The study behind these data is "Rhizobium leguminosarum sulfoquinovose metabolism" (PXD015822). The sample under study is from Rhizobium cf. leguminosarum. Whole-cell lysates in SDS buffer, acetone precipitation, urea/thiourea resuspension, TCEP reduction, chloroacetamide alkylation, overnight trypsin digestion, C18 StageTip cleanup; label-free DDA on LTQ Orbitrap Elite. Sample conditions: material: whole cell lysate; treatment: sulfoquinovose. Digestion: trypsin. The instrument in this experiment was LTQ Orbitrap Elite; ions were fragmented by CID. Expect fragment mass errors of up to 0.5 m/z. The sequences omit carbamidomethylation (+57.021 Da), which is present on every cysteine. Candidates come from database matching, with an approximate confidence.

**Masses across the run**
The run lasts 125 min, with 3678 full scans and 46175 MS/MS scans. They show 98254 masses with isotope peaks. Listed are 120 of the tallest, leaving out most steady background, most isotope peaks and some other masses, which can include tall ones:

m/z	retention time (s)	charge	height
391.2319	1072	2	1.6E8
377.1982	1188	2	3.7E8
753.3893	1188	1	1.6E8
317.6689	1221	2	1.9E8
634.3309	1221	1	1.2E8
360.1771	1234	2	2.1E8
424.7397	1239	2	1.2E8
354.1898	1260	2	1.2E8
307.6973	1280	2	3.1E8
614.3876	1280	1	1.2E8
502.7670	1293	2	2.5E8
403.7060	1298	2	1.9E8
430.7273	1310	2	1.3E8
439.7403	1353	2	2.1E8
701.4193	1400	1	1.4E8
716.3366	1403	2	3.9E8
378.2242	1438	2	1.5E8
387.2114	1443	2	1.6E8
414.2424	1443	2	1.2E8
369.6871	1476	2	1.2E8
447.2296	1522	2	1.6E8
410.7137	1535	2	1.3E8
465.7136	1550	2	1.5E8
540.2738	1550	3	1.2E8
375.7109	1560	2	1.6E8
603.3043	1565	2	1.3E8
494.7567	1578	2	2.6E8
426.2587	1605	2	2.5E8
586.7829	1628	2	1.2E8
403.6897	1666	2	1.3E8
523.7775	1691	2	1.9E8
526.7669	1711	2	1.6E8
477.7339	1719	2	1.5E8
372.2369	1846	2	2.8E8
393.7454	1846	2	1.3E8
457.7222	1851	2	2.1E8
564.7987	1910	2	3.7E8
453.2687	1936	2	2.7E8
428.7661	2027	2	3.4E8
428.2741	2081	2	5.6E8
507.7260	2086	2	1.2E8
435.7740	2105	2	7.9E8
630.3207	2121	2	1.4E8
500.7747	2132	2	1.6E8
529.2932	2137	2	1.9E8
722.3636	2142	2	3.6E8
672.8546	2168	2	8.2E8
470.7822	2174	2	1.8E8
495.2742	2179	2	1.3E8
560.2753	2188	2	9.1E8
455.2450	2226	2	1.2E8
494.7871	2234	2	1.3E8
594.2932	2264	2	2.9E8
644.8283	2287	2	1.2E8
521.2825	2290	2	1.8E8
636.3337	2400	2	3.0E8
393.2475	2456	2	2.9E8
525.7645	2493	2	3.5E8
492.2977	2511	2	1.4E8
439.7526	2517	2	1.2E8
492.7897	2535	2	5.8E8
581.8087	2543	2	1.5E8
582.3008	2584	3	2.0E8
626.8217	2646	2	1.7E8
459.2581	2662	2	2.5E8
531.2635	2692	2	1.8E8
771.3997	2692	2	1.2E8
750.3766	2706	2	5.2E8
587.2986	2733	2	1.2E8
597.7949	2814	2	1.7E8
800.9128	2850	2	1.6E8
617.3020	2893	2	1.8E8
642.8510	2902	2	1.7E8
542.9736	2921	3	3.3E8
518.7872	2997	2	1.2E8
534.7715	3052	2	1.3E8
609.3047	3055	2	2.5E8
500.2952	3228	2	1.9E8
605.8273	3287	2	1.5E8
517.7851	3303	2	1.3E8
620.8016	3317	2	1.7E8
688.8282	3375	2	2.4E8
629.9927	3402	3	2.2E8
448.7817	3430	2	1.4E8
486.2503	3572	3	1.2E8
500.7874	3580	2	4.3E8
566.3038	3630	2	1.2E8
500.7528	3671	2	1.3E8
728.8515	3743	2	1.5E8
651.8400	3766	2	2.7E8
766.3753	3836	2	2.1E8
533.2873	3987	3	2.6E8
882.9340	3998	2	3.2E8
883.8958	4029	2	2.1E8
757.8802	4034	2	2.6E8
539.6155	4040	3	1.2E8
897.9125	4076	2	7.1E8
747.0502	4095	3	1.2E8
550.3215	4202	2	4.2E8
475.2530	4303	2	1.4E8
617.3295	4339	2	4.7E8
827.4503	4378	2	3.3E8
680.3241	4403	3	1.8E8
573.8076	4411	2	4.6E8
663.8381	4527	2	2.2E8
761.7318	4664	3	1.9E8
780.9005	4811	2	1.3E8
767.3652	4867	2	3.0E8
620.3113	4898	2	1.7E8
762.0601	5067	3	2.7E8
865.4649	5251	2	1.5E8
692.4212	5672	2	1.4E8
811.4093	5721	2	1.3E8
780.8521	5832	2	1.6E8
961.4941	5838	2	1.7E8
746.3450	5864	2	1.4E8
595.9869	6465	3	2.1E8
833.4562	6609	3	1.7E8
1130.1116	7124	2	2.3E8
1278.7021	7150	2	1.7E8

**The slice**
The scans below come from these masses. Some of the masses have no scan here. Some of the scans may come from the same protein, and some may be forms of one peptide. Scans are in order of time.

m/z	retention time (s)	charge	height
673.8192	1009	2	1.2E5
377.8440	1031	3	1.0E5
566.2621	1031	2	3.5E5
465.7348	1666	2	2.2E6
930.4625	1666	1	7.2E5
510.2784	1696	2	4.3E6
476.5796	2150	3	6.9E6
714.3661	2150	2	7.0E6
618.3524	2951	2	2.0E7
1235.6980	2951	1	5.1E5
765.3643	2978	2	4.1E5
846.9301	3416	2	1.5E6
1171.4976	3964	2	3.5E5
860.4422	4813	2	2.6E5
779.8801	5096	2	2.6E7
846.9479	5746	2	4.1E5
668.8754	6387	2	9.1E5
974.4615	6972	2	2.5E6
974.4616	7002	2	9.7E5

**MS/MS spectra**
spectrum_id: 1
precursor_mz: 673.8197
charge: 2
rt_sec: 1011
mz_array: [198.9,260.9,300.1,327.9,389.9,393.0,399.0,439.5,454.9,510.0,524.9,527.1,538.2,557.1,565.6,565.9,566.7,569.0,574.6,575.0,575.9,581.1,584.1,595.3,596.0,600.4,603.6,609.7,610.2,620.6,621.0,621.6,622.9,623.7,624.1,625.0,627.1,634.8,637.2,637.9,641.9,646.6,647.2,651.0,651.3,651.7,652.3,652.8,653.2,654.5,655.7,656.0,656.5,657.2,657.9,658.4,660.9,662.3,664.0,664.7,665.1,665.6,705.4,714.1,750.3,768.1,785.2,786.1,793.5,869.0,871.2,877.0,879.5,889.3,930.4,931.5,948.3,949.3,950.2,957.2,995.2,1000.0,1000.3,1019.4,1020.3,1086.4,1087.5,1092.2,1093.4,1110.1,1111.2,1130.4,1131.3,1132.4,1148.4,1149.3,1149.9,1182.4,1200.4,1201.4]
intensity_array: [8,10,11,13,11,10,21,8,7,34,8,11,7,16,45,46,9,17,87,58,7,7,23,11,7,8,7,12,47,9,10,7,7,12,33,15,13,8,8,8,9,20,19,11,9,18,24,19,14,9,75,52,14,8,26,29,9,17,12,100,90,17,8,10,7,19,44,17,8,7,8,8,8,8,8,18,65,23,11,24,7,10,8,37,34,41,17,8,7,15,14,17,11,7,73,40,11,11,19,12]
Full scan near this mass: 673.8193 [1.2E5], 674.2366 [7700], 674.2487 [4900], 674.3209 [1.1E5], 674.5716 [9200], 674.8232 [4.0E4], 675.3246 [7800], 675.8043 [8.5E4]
Candidates:
#1 VVEAYNSGHENK: 99%
Fragment matches: b_2 = 198.9 | y_2 = 260.9 | a_3 = 300.1 | b_3 = 327.9 | y_3 = 389.9 | y_7^2+ = 393.0 | b_4 = 399.0 | y_9^2+ = 510.0 | y_4 = 527.1 | y_10^2+ = 574.6 | y_5 = 584.1 | y_11^2+ = 624.1 | p-H2O^2+ = 664.7 | y_7 = 785.2 | y_7 13C = 786.1 | y_8-H2O = 930.4 | y_8 = 948.3 | y_8 13C = 949.3 | b_9 = 957.2 | y_9 = 1019.4 | b_10 = 1086.4 | b_10 13C = 1087.5 | y_10-H2O = 1130.4 | y_10-H2O 13C = 1131.3 | y_10 = 1148.4 | y_10 13C = 1149.3 | b_11-H2O = 1182.4 | b_11 = 1200.4 | b_11 13C = 1201.4

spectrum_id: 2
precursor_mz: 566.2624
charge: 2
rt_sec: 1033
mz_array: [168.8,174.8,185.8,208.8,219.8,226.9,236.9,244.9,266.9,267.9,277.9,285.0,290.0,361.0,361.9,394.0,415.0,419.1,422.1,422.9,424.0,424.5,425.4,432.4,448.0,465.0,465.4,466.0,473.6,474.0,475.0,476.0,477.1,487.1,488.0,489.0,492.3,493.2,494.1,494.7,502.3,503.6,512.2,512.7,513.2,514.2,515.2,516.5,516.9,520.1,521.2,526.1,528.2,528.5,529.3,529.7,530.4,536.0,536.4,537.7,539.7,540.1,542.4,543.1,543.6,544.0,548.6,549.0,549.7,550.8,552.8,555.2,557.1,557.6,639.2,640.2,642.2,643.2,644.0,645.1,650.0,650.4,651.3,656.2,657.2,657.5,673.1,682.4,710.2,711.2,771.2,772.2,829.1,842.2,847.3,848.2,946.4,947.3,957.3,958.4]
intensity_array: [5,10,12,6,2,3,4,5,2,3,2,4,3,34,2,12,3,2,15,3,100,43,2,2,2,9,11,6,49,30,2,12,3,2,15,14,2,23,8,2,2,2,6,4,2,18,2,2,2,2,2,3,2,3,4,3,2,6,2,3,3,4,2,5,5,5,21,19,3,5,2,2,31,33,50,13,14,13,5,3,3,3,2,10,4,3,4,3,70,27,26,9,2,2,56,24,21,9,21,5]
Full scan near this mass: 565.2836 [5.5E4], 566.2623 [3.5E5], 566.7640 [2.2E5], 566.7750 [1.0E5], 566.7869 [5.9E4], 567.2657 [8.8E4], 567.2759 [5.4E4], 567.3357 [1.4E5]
Candidates:
#1 GQVHAYDADR: 99%
Fragment matches: b_3 = 285.0 | y_2 = 290.0 | y_3 = 361.0 | y_3 13C = 361.9 | a_4 = 394.0 | b_4 = 422.1 | b_4 13C = 422.9 | y_7^2+ = 424.0 | y_8^2+ = 473.6 | y_4 = 476.0 | y_4 13C = 477.1 | b_5 = 493.2 | b_5 13C = 494.1 | p-H2O^2+ = 557.6 | y_5 = 639.2 | y_5 13C = 640.2 | b_6 = 656.2 | b_6 13C = 657.2 | y_6 = 710.2 | y_6 13C = 711.2 | b_7 = 771.2 | b_7 13C = 772.2 | b_8 = 842.2 | y_7 = 847.3 | y_7 13C = 848.2 | y_8 = 946.4 | y_8 13C = 947.3 | b_9 = 957.3 | b_9 13C = 958.4

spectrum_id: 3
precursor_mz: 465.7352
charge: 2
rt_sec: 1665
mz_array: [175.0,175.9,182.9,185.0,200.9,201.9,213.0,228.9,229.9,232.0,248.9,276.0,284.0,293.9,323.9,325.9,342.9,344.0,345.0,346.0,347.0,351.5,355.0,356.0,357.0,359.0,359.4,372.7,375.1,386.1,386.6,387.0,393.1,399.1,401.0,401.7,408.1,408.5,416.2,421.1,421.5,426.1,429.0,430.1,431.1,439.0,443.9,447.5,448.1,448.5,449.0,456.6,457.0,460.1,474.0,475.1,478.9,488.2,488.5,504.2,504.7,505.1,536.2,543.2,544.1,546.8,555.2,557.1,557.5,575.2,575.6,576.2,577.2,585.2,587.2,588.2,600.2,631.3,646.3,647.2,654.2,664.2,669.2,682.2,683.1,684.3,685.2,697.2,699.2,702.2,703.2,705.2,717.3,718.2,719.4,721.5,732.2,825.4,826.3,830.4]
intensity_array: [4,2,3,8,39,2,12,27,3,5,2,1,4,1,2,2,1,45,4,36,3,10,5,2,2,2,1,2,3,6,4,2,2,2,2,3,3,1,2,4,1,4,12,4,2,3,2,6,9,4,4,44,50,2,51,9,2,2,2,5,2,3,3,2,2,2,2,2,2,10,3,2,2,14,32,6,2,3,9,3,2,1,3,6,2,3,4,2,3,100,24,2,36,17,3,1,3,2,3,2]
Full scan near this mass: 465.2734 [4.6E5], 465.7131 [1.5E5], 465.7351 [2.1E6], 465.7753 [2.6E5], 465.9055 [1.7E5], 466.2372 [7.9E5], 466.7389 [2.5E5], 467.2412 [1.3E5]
Candidates:
#1 DLDLQNGR: 99%
Fragment matches: y_1 = 175.0 | a_2 = 200.9 | b_2 = 228.9 | y_2 = 232.0 | b_3 = 344.0 | y_3 = 346.0 | y_6^2+ = 351.5 | b_4-H2O = 439.0 | p-H2O^2+ = 456.6 | y_4 = 474.0 | y_4 13C = 475.1 | a_5 = 557.1 | b_5 = 585.2 | y_5 = 587.2 | y_5 13C = 588.2 | b_6-NH3 = 682.2 | b_6-NH3 13C = 683.1 | y_6-H2O = 684.3 | y_6-NH3 = 685.2 | b_6 = 699.2 | y_6 = 702.2 | y_6 13C = 703.2

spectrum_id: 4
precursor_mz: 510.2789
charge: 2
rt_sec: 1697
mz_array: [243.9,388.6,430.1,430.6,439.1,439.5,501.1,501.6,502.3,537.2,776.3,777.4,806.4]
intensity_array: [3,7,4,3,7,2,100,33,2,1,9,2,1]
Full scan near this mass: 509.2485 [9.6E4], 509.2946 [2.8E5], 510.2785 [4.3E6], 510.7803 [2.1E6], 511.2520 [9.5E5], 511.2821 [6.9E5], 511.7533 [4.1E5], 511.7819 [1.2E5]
Candidates:
#1 AATPAAFATAK: 75%
Fragment matches: b_3 = 243.9 | y_8^2+ = 388.6 | y_9-H2O^2+ = 430.1 | y_9^2+ = 439.1 | p-H2O^2+ = 501.1 | y_5 = 537.2 | y_8 = 776.3 | y_8 13C = 777.4

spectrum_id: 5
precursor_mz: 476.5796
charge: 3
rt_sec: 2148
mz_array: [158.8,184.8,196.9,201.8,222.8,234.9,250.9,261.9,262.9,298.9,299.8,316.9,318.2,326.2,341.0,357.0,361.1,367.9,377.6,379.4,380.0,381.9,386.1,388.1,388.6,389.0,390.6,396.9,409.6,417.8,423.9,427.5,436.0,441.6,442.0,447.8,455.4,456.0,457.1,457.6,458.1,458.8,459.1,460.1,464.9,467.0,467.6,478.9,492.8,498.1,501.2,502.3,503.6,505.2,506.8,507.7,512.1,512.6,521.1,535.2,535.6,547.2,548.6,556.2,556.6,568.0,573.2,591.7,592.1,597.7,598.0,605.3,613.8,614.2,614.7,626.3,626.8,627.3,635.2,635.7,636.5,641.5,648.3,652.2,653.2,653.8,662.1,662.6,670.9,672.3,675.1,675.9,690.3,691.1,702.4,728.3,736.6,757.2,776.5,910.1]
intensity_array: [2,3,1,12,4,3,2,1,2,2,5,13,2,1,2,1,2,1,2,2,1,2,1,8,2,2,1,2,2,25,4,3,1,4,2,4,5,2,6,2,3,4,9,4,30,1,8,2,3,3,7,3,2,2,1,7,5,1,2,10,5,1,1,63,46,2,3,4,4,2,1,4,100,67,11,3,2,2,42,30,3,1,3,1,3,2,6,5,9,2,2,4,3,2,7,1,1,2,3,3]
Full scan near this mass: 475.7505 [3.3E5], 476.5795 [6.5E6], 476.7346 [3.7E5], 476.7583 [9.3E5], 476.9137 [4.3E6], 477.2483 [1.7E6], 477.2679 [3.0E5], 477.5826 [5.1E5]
Candidates:
#1 SNDPTHQFLIQK: 99%
Fragment matches: b_2 = 201.8 | b_3 = 316.9 | y_3 = 388.1 | y_7^2+ = 457.1 | y_4 = 501.2 | y_4 13C = 502.3 | y_8^2+ = 507.7 | y_9^2+ = 556.2 | y_10^2+ = 613.8 | y_5 = 648.3 | y_11^2+ = 670.9

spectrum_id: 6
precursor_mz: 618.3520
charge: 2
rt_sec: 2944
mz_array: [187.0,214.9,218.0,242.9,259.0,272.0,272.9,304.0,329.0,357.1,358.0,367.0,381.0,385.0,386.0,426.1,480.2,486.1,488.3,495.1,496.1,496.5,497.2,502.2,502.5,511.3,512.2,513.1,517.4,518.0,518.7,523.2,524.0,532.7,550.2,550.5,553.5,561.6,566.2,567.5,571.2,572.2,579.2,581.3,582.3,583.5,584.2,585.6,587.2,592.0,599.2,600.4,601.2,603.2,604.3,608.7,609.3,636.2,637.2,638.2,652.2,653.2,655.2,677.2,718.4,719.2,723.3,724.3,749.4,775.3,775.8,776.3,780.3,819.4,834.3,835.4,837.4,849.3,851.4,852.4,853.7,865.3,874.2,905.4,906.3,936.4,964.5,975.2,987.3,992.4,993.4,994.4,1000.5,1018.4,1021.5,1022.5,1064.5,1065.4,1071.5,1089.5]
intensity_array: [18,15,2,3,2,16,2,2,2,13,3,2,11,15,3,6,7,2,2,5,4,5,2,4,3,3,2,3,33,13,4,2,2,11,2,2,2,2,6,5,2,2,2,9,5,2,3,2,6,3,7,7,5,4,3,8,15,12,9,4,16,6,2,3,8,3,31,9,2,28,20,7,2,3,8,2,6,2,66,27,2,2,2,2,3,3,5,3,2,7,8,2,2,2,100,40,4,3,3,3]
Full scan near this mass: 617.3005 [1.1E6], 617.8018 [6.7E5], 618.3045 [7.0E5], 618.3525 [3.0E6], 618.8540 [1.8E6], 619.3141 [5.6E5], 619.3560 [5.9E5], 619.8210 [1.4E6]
Candidates:
#1 TIGIQAATVYAK: 99%
Fragment matches: a_2 = 187.0 | b_2 = 214.9 | y_2 = 218.0 | b_3 = 272.0 | a_4 = 357.1 | y_3 = 381.0 | b_4 = 385.0 | b_4 13C = 386.0 | y_4 = 480.2 | b_5-H2O = 495.1 | b_5 = 513.1 | b_6-H2O = 566.2 | y_5 = 581.3 | b_6 = 584.2 | p-H2O^2+ = 609.3 | y_6 = 652.2 | y_6 13C = 653.2 | y_7 = 723.3 | y_7 13C = 724.3 | y_8-NH3 = 834.3 | y_8-NH3 13C = 835.4 | b_9-H2O = 837.4 | y_8 = 851.4 | y_8 13C = 852.4 | y_9 = 964.5 | b_10 = 1018.4 | y_10 = 1021.5 | y_10 13C = 1022.5 | b_11-H2O = 1071.5 | b_11 = 1089.5

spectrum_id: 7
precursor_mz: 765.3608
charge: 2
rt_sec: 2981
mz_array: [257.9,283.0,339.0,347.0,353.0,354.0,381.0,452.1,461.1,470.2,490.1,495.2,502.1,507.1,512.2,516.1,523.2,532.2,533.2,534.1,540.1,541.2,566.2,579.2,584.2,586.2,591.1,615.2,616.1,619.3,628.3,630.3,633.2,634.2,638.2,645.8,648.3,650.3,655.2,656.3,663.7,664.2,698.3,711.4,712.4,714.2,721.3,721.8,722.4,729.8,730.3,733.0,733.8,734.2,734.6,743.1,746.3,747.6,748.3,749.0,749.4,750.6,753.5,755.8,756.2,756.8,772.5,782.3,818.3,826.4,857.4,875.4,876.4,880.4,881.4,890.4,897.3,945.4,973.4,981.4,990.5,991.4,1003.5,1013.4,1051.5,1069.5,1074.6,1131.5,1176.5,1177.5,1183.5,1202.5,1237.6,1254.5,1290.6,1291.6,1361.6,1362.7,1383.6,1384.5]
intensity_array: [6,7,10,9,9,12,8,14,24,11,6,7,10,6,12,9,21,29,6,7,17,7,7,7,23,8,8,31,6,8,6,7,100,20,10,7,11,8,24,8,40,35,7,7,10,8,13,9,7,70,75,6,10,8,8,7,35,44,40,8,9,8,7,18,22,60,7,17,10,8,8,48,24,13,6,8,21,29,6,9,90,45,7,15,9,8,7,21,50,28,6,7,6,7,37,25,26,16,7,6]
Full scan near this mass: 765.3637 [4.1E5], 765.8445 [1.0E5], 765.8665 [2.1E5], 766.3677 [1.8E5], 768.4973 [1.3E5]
Candidates:
#1 APANWDEITANAEK: 99%
Fragment matches: y_3 = 347.0 | b_4 = 354.0 | y_4 = 461.1 | a_5 = 512.2 | b_5-NH3 = 523.2 | y_5 = 532.2 | y_5 13C = 533.2 | b_5 = 540.1 | b_5 13C = 541.2 | y_6 = 633.2 | y_6 13C = 634.2 | b_6-NH3 = 638.2 | y_11^2+ = 645.8 | b_6 = 655.2 | b_6 13C = 656.3 | y_13^2+ = 730.3 | y_7 = 746.3 | p-H2O^2+ = 756.8 | y_8-H2O = 857.4 | y_8 = 875.4 | y_8 13C = 876.4 | b_8-NH3 = 880.4 | b_8-NH3 13C = 881.4 | b_8 = 897.3 | y_9-NH3 = 973.4 | b_9-NH3 = 981.4 | y_9 = 990.5 | y_9 13C = 991.4 | b_10-H2O = 1051.5 | b_10 = 1069.5 | y_10 = 1176.5 | y_10 13C = 1177.5 | b_11 = 1183.5 | b_12-NH3 = 1237.6 | b_12 = 1254.5 | y_11 = 1290.6 | y_11 13C = 1291.6 | y_12 = 1361.6 | y_12 13C = 1362.7 | b_13 = 1383.6 | b_13 13C = 1384.5

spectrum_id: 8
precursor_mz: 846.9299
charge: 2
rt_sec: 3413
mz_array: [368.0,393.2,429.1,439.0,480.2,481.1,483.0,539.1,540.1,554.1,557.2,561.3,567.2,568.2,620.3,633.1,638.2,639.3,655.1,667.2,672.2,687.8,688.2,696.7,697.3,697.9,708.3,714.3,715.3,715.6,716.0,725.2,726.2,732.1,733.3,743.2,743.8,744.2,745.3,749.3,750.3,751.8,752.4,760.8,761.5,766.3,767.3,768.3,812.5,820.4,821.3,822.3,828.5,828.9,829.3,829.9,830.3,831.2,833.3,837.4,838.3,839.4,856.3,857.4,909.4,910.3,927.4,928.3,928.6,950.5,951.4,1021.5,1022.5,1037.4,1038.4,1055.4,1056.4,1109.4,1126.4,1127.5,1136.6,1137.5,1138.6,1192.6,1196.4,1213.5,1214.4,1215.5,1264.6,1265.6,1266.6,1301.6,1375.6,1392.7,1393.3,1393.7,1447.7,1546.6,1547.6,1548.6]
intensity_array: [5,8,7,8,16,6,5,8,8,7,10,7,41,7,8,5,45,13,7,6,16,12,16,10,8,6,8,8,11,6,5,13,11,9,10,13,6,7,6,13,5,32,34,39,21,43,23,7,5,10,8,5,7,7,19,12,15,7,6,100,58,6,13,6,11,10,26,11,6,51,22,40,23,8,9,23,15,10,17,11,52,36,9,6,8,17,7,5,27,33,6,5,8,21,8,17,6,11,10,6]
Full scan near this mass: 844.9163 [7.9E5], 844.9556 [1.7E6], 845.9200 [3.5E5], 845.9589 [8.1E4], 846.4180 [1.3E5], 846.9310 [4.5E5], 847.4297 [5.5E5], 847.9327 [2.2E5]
Candidates:
#1 TAQQQDALAQASSFVK: 99%
Fragment matches: y_3 = 393.2 | b_4 = 429.1 | y_4 = 480.2 | y_4 13C = 481.1 | b_5 = 557.2 | y_5 = 567.2 | y_5 13C = 568.2 | y_6-H2O = 620.3 | y_6 = 638.2 | y_6 13C = 639.3 | b_6-NH3 = 655.1 | b_6 = 672.2 | a_7 = 715.3 | b_7-H2O = 725.2 | b_7 = 743.2 | y_7-NH3 = 749.3 | y_7-NH3 13C = 750.3 | y_14-H2O^2+ = 751.8 | y_14^2+ = 760.8 | y_7 = 766.3 | y_7 13C = 767.3 | y_8-NH3 = 820.4 | y_8 = 837.4 | y_8 13C = 838.3 | b_8 = 856.3 | b_8 13C = 857.4 | b_9-H2O = 909.4 | b_9 = 927.4 | b_9 13C = 928.3 | y_9 = 950.5 | y_9 13C = 951.4 | y_10 = 1021.5 | y_10 13C = 1022.5 | b_10-H2O = 1037.4 | b_10-NH3 = 1038.4 | b_10 = 1055.4 | b_10 13C = 1056.4 | b_11-NH3 = 1109.4 | b_11 = 1126.4 | b_11 13C = 1127.5 | y_11 = 1136.6 | y_11 13C = 1137.5 | b_12-NH3 = 1196.4 | b_12 = 1213.5 | b_12 13C = 1214.4 | y_12 = 1264.6 | y_13-NH3 = 1375.6 | y_13 = 1392.7 | b_14 = 1447.7 | b_15 = 1546.6 | b_15 13C = 1547.6

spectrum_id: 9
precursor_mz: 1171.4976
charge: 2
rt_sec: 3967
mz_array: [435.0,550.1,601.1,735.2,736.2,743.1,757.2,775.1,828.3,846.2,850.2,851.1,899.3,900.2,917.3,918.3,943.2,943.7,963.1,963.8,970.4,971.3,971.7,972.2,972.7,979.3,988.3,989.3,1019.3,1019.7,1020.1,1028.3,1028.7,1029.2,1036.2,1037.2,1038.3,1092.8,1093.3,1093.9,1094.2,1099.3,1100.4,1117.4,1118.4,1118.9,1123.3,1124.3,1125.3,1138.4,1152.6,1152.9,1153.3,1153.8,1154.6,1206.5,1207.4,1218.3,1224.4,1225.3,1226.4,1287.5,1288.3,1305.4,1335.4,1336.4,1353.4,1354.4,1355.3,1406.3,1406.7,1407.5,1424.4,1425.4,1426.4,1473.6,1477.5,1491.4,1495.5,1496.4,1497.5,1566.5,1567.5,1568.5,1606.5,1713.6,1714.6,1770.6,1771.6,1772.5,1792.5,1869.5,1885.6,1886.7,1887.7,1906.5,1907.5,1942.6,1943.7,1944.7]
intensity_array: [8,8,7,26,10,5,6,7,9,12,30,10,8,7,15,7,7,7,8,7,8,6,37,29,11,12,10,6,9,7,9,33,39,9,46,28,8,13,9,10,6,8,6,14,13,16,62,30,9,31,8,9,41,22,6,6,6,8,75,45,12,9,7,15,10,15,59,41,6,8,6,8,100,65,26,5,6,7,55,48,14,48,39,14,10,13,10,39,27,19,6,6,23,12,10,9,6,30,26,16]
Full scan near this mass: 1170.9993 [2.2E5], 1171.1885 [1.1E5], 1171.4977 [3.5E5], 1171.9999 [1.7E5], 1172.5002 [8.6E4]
Candidates: no peptide assigned

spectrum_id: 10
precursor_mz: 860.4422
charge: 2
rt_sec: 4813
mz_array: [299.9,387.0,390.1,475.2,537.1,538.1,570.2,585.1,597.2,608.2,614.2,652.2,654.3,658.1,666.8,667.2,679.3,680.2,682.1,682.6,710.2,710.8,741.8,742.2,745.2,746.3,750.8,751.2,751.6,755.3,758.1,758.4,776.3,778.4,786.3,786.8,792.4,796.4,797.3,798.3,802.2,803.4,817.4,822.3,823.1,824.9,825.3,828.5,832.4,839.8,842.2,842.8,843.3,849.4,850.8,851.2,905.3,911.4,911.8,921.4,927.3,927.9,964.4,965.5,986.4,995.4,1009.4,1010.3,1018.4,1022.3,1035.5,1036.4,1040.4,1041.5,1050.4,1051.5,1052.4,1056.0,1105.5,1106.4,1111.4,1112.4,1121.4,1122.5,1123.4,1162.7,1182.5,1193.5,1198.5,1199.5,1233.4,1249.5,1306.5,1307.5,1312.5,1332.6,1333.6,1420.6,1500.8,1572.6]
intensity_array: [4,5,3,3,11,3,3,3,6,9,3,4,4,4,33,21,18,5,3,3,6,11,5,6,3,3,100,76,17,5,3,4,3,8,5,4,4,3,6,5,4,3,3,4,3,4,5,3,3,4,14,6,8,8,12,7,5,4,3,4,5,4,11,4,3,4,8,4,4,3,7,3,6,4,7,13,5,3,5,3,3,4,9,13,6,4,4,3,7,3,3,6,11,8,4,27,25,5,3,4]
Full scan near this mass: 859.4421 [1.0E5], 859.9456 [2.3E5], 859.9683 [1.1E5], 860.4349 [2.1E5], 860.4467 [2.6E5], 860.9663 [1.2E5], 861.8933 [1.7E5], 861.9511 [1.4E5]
Candidates:
#1 FAPAPLSADAVAAFQSR picked at isotope +1: 90%
Fragment matches: y_3 = 390.1 | y_4 = 537.1 | y_4 13C = 538.1 | b_6 = 597.2 | y_5 = 608.2 | y_13^2+ = 666.8 | y_6 = 679.3 | y_6 13C = 680.2 | y_15^2+ = 750.8 | b_8 = 755.3 | y_7 = 778.4 | y_16^2+ = 786.3 | y_8-NH3 = 832.4 | y_8 = 849.4 | p-H2O^2+ = 850.8 | y_9 = 964.4 | y_9 13C = 965.5 | y_10-NH3 = 1018.4 | b_11-H2O = 1022.3 | y_10 = 1035.5 | y_10 13C = 1036.4 | b_11 = 1040.4 | b_11 13C = 1041.5 | y_11-NH3 = 1105.5 | y_11-NH3 13C = 1106.4 | b_12 = 1111.4 | y_11 = 1122.5 | y_11 13C = 1123.4 | b_13 = 1182.5 | y_13 = 1332.6 | y_13 13C = 1333.6 | y_15 = 1500.8

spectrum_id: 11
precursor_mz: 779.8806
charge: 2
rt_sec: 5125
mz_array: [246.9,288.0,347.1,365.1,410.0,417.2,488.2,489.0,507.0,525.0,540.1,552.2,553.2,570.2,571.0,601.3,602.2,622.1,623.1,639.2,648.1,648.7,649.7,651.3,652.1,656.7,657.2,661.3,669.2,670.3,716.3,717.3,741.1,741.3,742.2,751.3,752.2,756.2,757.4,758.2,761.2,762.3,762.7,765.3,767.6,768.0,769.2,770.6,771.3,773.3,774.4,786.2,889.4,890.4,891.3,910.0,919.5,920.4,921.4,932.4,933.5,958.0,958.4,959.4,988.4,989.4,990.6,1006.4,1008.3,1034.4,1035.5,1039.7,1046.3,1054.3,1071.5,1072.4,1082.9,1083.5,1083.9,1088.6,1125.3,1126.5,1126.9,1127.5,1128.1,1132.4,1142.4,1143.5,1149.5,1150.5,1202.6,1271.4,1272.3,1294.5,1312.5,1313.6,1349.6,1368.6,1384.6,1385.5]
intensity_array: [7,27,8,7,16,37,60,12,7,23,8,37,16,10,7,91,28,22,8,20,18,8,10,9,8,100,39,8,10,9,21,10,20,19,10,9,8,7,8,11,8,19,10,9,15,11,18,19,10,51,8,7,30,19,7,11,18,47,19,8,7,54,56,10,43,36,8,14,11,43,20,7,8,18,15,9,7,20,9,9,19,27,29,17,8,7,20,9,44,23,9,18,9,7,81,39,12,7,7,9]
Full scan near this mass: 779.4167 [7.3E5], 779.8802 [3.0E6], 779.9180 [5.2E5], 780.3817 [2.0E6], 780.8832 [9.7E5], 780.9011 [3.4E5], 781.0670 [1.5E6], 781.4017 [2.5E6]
Candidates:
#1 FVYDNFGDIAEIR: 99%
Fragment matches: b_2 = 246.9 | y_2 = 288.0 | b_3 = 410.0 | y_3 = 417.2 | y_4 = 488.2 | y_4 13C = 489.0 | b_4-H2O = 507.0 | b_4 = 525.0 | y_5 = 601.3 | y_5 13C = 602.2 | b_5-NH3 = 622.1 | b_5-NH3 13C = 623.1 | b_5 = 639.2 | y_11^2+ = 656.7 | y_6 = 716.3 | y_6 13C = 717.3 | a_6 = 758.2 | b_6-NH3 = 769.2 | y_7 = 773.3 | y_7 13C = 774.4 | b_6 = 786.2 | y_8 = 920.4 | y_8 13C = 921.4 | b_8 = 958.4 | b_8 13C = 959.4 | y_9 = 1034.4 | y_9 13C = 1035.5 | b_9-NH3 = 1054.3 | b_9 = 1071.5 | b_9 13C = 1072.4 | b_10-NH3 = 1125.3 | y_10-NH3 = 1132.4 | b_10 = 1142.4 | b_10 13C = 1143.5 | y_10 = 1149.5 | y_10 13C = 1150.5 | b_11 = 1271.4 | b_11 13C = 1272.3 | y_11-H2O = 1294.5 | y_11 = 1312.5 | y_11 13C = 1313.6 | b_12 = 1384.6

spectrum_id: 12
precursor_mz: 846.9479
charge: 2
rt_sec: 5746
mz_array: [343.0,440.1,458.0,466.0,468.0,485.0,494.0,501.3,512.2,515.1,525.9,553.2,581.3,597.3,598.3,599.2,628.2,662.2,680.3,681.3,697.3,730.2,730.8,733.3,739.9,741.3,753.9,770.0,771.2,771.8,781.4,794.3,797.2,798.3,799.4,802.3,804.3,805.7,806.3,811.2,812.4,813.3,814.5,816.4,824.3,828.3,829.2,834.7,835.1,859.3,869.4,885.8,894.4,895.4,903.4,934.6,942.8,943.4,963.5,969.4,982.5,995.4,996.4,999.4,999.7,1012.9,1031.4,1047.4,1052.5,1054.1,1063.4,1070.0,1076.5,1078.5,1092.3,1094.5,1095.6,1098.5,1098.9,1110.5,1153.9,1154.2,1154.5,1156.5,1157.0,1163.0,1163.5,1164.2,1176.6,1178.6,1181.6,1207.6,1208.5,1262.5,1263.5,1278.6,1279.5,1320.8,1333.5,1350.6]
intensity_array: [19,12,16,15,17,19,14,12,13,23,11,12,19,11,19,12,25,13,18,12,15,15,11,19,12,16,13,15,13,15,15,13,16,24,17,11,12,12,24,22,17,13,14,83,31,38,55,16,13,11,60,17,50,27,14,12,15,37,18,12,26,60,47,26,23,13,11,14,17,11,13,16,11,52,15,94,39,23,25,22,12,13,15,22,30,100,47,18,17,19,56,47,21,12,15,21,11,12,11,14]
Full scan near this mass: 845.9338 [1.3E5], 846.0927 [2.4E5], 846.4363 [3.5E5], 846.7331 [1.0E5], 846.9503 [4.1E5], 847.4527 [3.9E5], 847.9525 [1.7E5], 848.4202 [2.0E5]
Candidates:
#1 EGPDIAQIGALIGDPAR: 99%
Fragment matches: y_3 = 343.0 | y_4-H2O = 440.1 | y_4 = 458.0 | b_5 = 512.2 | y_5 = 515.1 | y_6 = 628.2 | y_7 = 741.3 | y_15^2+ = 753.9 | b_8-H2O = 806.3 | y_8 = 812.4 | b_8 = 824.3 | y_9 = 869.4 | y_10 = 982.5 | b_11-H2O = 1047.4 | y_11 = 1110.5 | b_12 = 1178.6 | y_12 = 1181.6 | b_14 = 1350.6

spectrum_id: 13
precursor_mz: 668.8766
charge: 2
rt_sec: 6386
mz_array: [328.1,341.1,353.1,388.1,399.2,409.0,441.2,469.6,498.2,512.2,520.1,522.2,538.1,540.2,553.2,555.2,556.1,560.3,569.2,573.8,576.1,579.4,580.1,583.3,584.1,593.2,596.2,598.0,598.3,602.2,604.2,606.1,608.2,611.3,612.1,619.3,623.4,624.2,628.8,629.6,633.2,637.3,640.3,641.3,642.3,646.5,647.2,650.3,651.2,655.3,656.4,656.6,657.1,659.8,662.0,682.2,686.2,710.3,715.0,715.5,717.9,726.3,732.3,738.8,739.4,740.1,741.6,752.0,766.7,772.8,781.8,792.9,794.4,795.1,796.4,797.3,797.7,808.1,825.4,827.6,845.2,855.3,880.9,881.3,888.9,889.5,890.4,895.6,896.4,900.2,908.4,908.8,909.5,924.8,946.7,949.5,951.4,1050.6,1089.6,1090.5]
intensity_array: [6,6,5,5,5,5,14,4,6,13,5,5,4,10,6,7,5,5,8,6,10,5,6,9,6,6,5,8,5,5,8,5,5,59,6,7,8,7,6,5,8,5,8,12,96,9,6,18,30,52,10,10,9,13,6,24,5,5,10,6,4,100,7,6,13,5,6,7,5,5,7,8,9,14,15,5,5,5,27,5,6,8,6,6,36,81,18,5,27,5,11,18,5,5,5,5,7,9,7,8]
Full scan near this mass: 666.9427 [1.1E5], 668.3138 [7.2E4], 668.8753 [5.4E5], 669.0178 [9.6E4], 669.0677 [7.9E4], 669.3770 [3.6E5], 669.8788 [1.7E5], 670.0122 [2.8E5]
Candidates: no peptide assigned

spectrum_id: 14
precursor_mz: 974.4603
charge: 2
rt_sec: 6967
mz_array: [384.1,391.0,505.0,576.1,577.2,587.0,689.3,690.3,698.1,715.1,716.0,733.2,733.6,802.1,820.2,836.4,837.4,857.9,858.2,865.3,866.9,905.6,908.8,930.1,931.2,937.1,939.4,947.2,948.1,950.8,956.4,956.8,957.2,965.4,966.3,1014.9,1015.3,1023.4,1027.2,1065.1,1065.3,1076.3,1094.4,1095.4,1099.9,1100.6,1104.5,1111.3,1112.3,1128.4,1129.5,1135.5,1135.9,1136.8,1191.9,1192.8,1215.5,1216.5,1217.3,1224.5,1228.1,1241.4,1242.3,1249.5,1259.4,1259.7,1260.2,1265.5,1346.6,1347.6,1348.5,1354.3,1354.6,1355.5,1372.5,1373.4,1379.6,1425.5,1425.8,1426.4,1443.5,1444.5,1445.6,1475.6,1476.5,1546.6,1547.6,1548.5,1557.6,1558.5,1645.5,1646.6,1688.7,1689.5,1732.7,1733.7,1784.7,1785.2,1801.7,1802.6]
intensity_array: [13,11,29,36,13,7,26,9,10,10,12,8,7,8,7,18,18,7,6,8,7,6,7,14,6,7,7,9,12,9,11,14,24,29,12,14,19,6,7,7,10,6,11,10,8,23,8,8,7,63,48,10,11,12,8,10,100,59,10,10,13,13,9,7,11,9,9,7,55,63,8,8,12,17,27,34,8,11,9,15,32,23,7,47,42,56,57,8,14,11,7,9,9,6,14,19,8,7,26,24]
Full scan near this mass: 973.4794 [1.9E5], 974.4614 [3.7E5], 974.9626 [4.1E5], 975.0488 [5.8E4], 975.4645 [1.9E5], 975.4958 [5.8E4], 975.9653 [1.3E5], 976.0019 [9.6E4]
Candidates:
#1 SQSVAEMSYEFIANMLK: 99%
Fragment matches: b_4-H2O = 384.1 | y_3 = 391.0 | y_4 = 505.0 | y_5 = 576.1 | y_5 13C = 577.2 | y_6 = 689.3 | y_6 13C = 690.3 | b_7-H2O = 715.1 | b_7 = 733.2 | b_8-H2O = 802.1 | b_8 = 820.2 | y_7 = 836.4 | y_15-H2O^2+ = 857.9 | y_15^2+ = 866.9 | y_8 = 965.4 | b_10-H2O = 1094.4 | b_10 = 1112.3 | y_9 = 1128.4 | y_9 13C = 1129.5 | y_10 = 1215.5 | y_10 13C = 1216.5 | b_11-H2O = 1241.4 | b_11-H2O 13C = 1242.3 | b_11 = 1259.4 | y_11 = 1346.6 | b_12-NH3 = 1355.5 | b_12 = 1372.5 | b_13-H2O = 1425.5 | b_13 = 1443.5 | b_13 13C = 1444.5 | y_12 = 1475.6 | y_12 13C = 1476.5 | y_13 = 1546.6 | y_13 13C = 1547.6 | b_14 = 1557.6 | b_14 13C = 1558.5 | b_15 = 1688.7 | b_15 13C = 1689.5 | y_15 = 1732.7 | b_16-NH3 = 1784.7 | b_16 = 1801.7 | b_16 13C = 1802.6

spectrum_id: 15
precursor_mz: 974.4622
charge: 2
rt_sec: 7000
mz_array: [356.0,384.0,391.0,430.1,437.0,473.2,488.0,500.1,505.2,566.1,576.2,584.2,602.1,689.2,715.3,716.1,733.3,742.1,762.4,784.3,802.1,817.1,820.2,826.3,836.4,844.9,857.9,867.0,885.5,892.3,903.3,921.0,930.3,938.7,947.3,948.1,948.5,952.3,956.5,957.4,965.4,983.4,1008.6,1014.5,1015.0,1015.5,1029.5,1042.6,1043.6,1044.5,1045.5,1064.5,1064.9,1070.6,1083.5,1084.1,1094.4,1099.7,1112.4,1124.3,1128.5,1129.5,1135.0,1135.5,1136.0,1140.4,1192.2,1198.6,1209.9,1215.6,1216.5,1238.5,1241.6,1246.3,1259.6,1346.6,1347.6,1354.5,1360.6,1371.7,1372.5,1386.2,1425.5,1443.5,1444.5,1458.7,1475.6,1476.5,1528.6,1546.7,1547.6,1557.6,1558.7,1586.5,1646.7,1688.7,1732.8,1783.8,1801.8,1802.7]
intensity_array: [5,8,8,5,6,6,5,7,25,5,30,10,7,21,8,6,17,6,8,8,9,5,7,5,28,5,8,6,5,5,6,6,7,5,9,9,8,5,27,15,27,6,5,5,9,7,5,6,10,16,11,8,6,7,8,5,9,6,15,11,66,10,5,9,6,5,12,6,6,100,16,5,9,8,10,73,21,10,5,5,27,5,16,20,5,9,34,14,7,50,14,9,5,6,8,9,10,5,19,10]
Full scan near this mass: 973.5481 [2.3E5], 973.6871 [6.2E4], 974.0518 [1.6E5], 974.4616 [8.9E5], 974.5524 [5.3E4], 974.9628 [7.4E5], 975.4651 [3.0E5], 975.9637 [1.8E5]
Same precursor as scan 14. Recurring here: that scan's y_7, y_9, y_10, y_11, y_12, y_13, y_15 and y_15^2+.
Candidates:
#1 SQSVAEMSYEFIANMLK: 99%
Fragment matches: b_4-H2O = 384.0 | y_3 = 391.0 | b_5 = 473.2 | y_4 = 505.2 | y_5 = 576.2 | b_6-H2O = 584.2 | b_6 = 602.1 | y_6 = 689.2 | b_7-H2O = 715.3 | b_7 = 733.3 | b_8 = 820.2 | y_7 = 836.4 | y_15-H2O^2+ = 857.9 | y_15^2+ = 867.0 | y_8-H2O = 947.3 | b_9 = 983.4 | b_10-H2O = 1094.4 | b_10 = 1112.4 | y_9 = 1128.5 | y_9 13C = 1129.5 | y_10-NH3 = 1198.6 | y_10 = 1215.6 | y_10 13C = 1216.5 | y_11 = 1346.6 | y_11 13C = 1347.6 | b_12-H2O = 1354.5 | b_12 = 1372.5 | b_13-H2O = 1425.5 | b_13 = 1443.5 | b_13 13C = 1444.5 | y_12 = 1475.6 | y_12 13C = 1476.5 | y_13-H2O = 1528.6 | y_13 = 1546.7 | y_13 13C = 1547.6 | b_14 = 1557.6 | b_14 13C = 1558.7 | b_15 = 1688.7 | y_15 = 1732.8 | b_16-H2O = 1783.8 | b_16 = 1801.8 | b_16 13C = 1802.7

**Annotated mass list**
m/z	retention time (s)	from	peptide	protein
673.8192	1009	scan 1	VVEAYNSGHENK	ABC transporter substrate-binding protein (A0A4Q1TGQ1)
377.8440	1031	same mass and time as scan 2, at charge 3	GQVHAYDADR	MFS transporter (A0A179BD16)
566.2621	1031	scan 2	GQVHAYDADR	MFS transporter (A0A179BD16)
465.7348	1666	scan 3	DLDLQNGR	Octopine/nopaline transport system substrate-binding protein (A0A7W9ZRU7)
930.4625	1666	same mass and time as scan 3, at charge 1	DLDLQNGR	Octopine/nopaline transport system substrate-binding protein (A0A7W9ZRU7)
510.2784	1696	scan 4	AATPAAFATAK (uncertain)	Octopine/nopaline transport system substrate-binding protein (A0A7W9ZRU7), if the peptide is right
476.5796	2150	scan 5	SNDPTHQFLIQK	atpB
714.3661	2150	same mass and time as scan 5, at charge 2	SNDPTHQFLIQK	atpB
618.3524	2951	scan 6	TIGIQAATVYAK	Octopine/nopaline transport system substrate-binding protein (A0A7W9ZRU7)
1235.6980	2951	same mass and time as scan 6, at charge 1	TIGIQAATVYAK	Octopine/nopaline transport system substrate-binding protein (A0A7W9ZRU7)
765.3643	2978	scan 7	APANWDEITANAEK	ABC transporter substrate-binding protein (A0A4Q1TGQ1)
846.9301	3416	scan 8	TAQQQDALAQASSFVK	a variant or close relative of MFS transporter (A0A179BD16)
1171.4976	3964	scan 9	not assigned	-
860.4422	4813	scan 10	FAPAPLSADAVAAFQSR picked at isotope +1	MFS transporter (A0A179BD16)
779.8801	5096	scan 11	FVYDNFGDIAEIR	Octopine/nopaline transport system substrate-binding protein (A0A7W9ZRU7)
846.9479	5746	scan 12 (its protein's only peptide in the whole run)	EGPDIAQIGALIGDPAR	Transcriptional regulator (A0A1B1C3P4) (rests on one peptide)
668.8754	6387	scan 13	not assigned	-
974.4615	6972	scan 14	SQSVAEMSYEFIANMLK	atpB
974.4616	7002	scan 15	SQSVAEMSYEFIANMLK	atpB

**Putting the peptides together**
- Scans 1 and 7: 2 peptides of ABC transporter substrate-binding protein (B5P46_29765, A0A4Q1TGQ1, Rhizobium leguminosarum). These scans cover residues 41-52 and 155-168 of its 412 residues.
- Scans 2, 8 and 10: 3 peptides of MFS transporter (A4U53_32205, A0A179BD16, Rhizobium leguminosarum) or of its close relatives.
- Scans 3, 6 and 11: 3 peptides of Octopine/nopaline transport system substrate-binding protein (GGE66_002048, A0A7W9ZRU7, Rhizobium leguminosarum). These scans cover residues 158-182 and 191-198 of its 280 residues. Scan 4 may belong here too.
- Scans 5, 14 and 15: 2 peptides of ATP synthase subunit a (atpB, A0A1L3ZBV1, Rhizobium leguminosarum). These scans cover residues 11-22 and 67-83 of its 259 residues.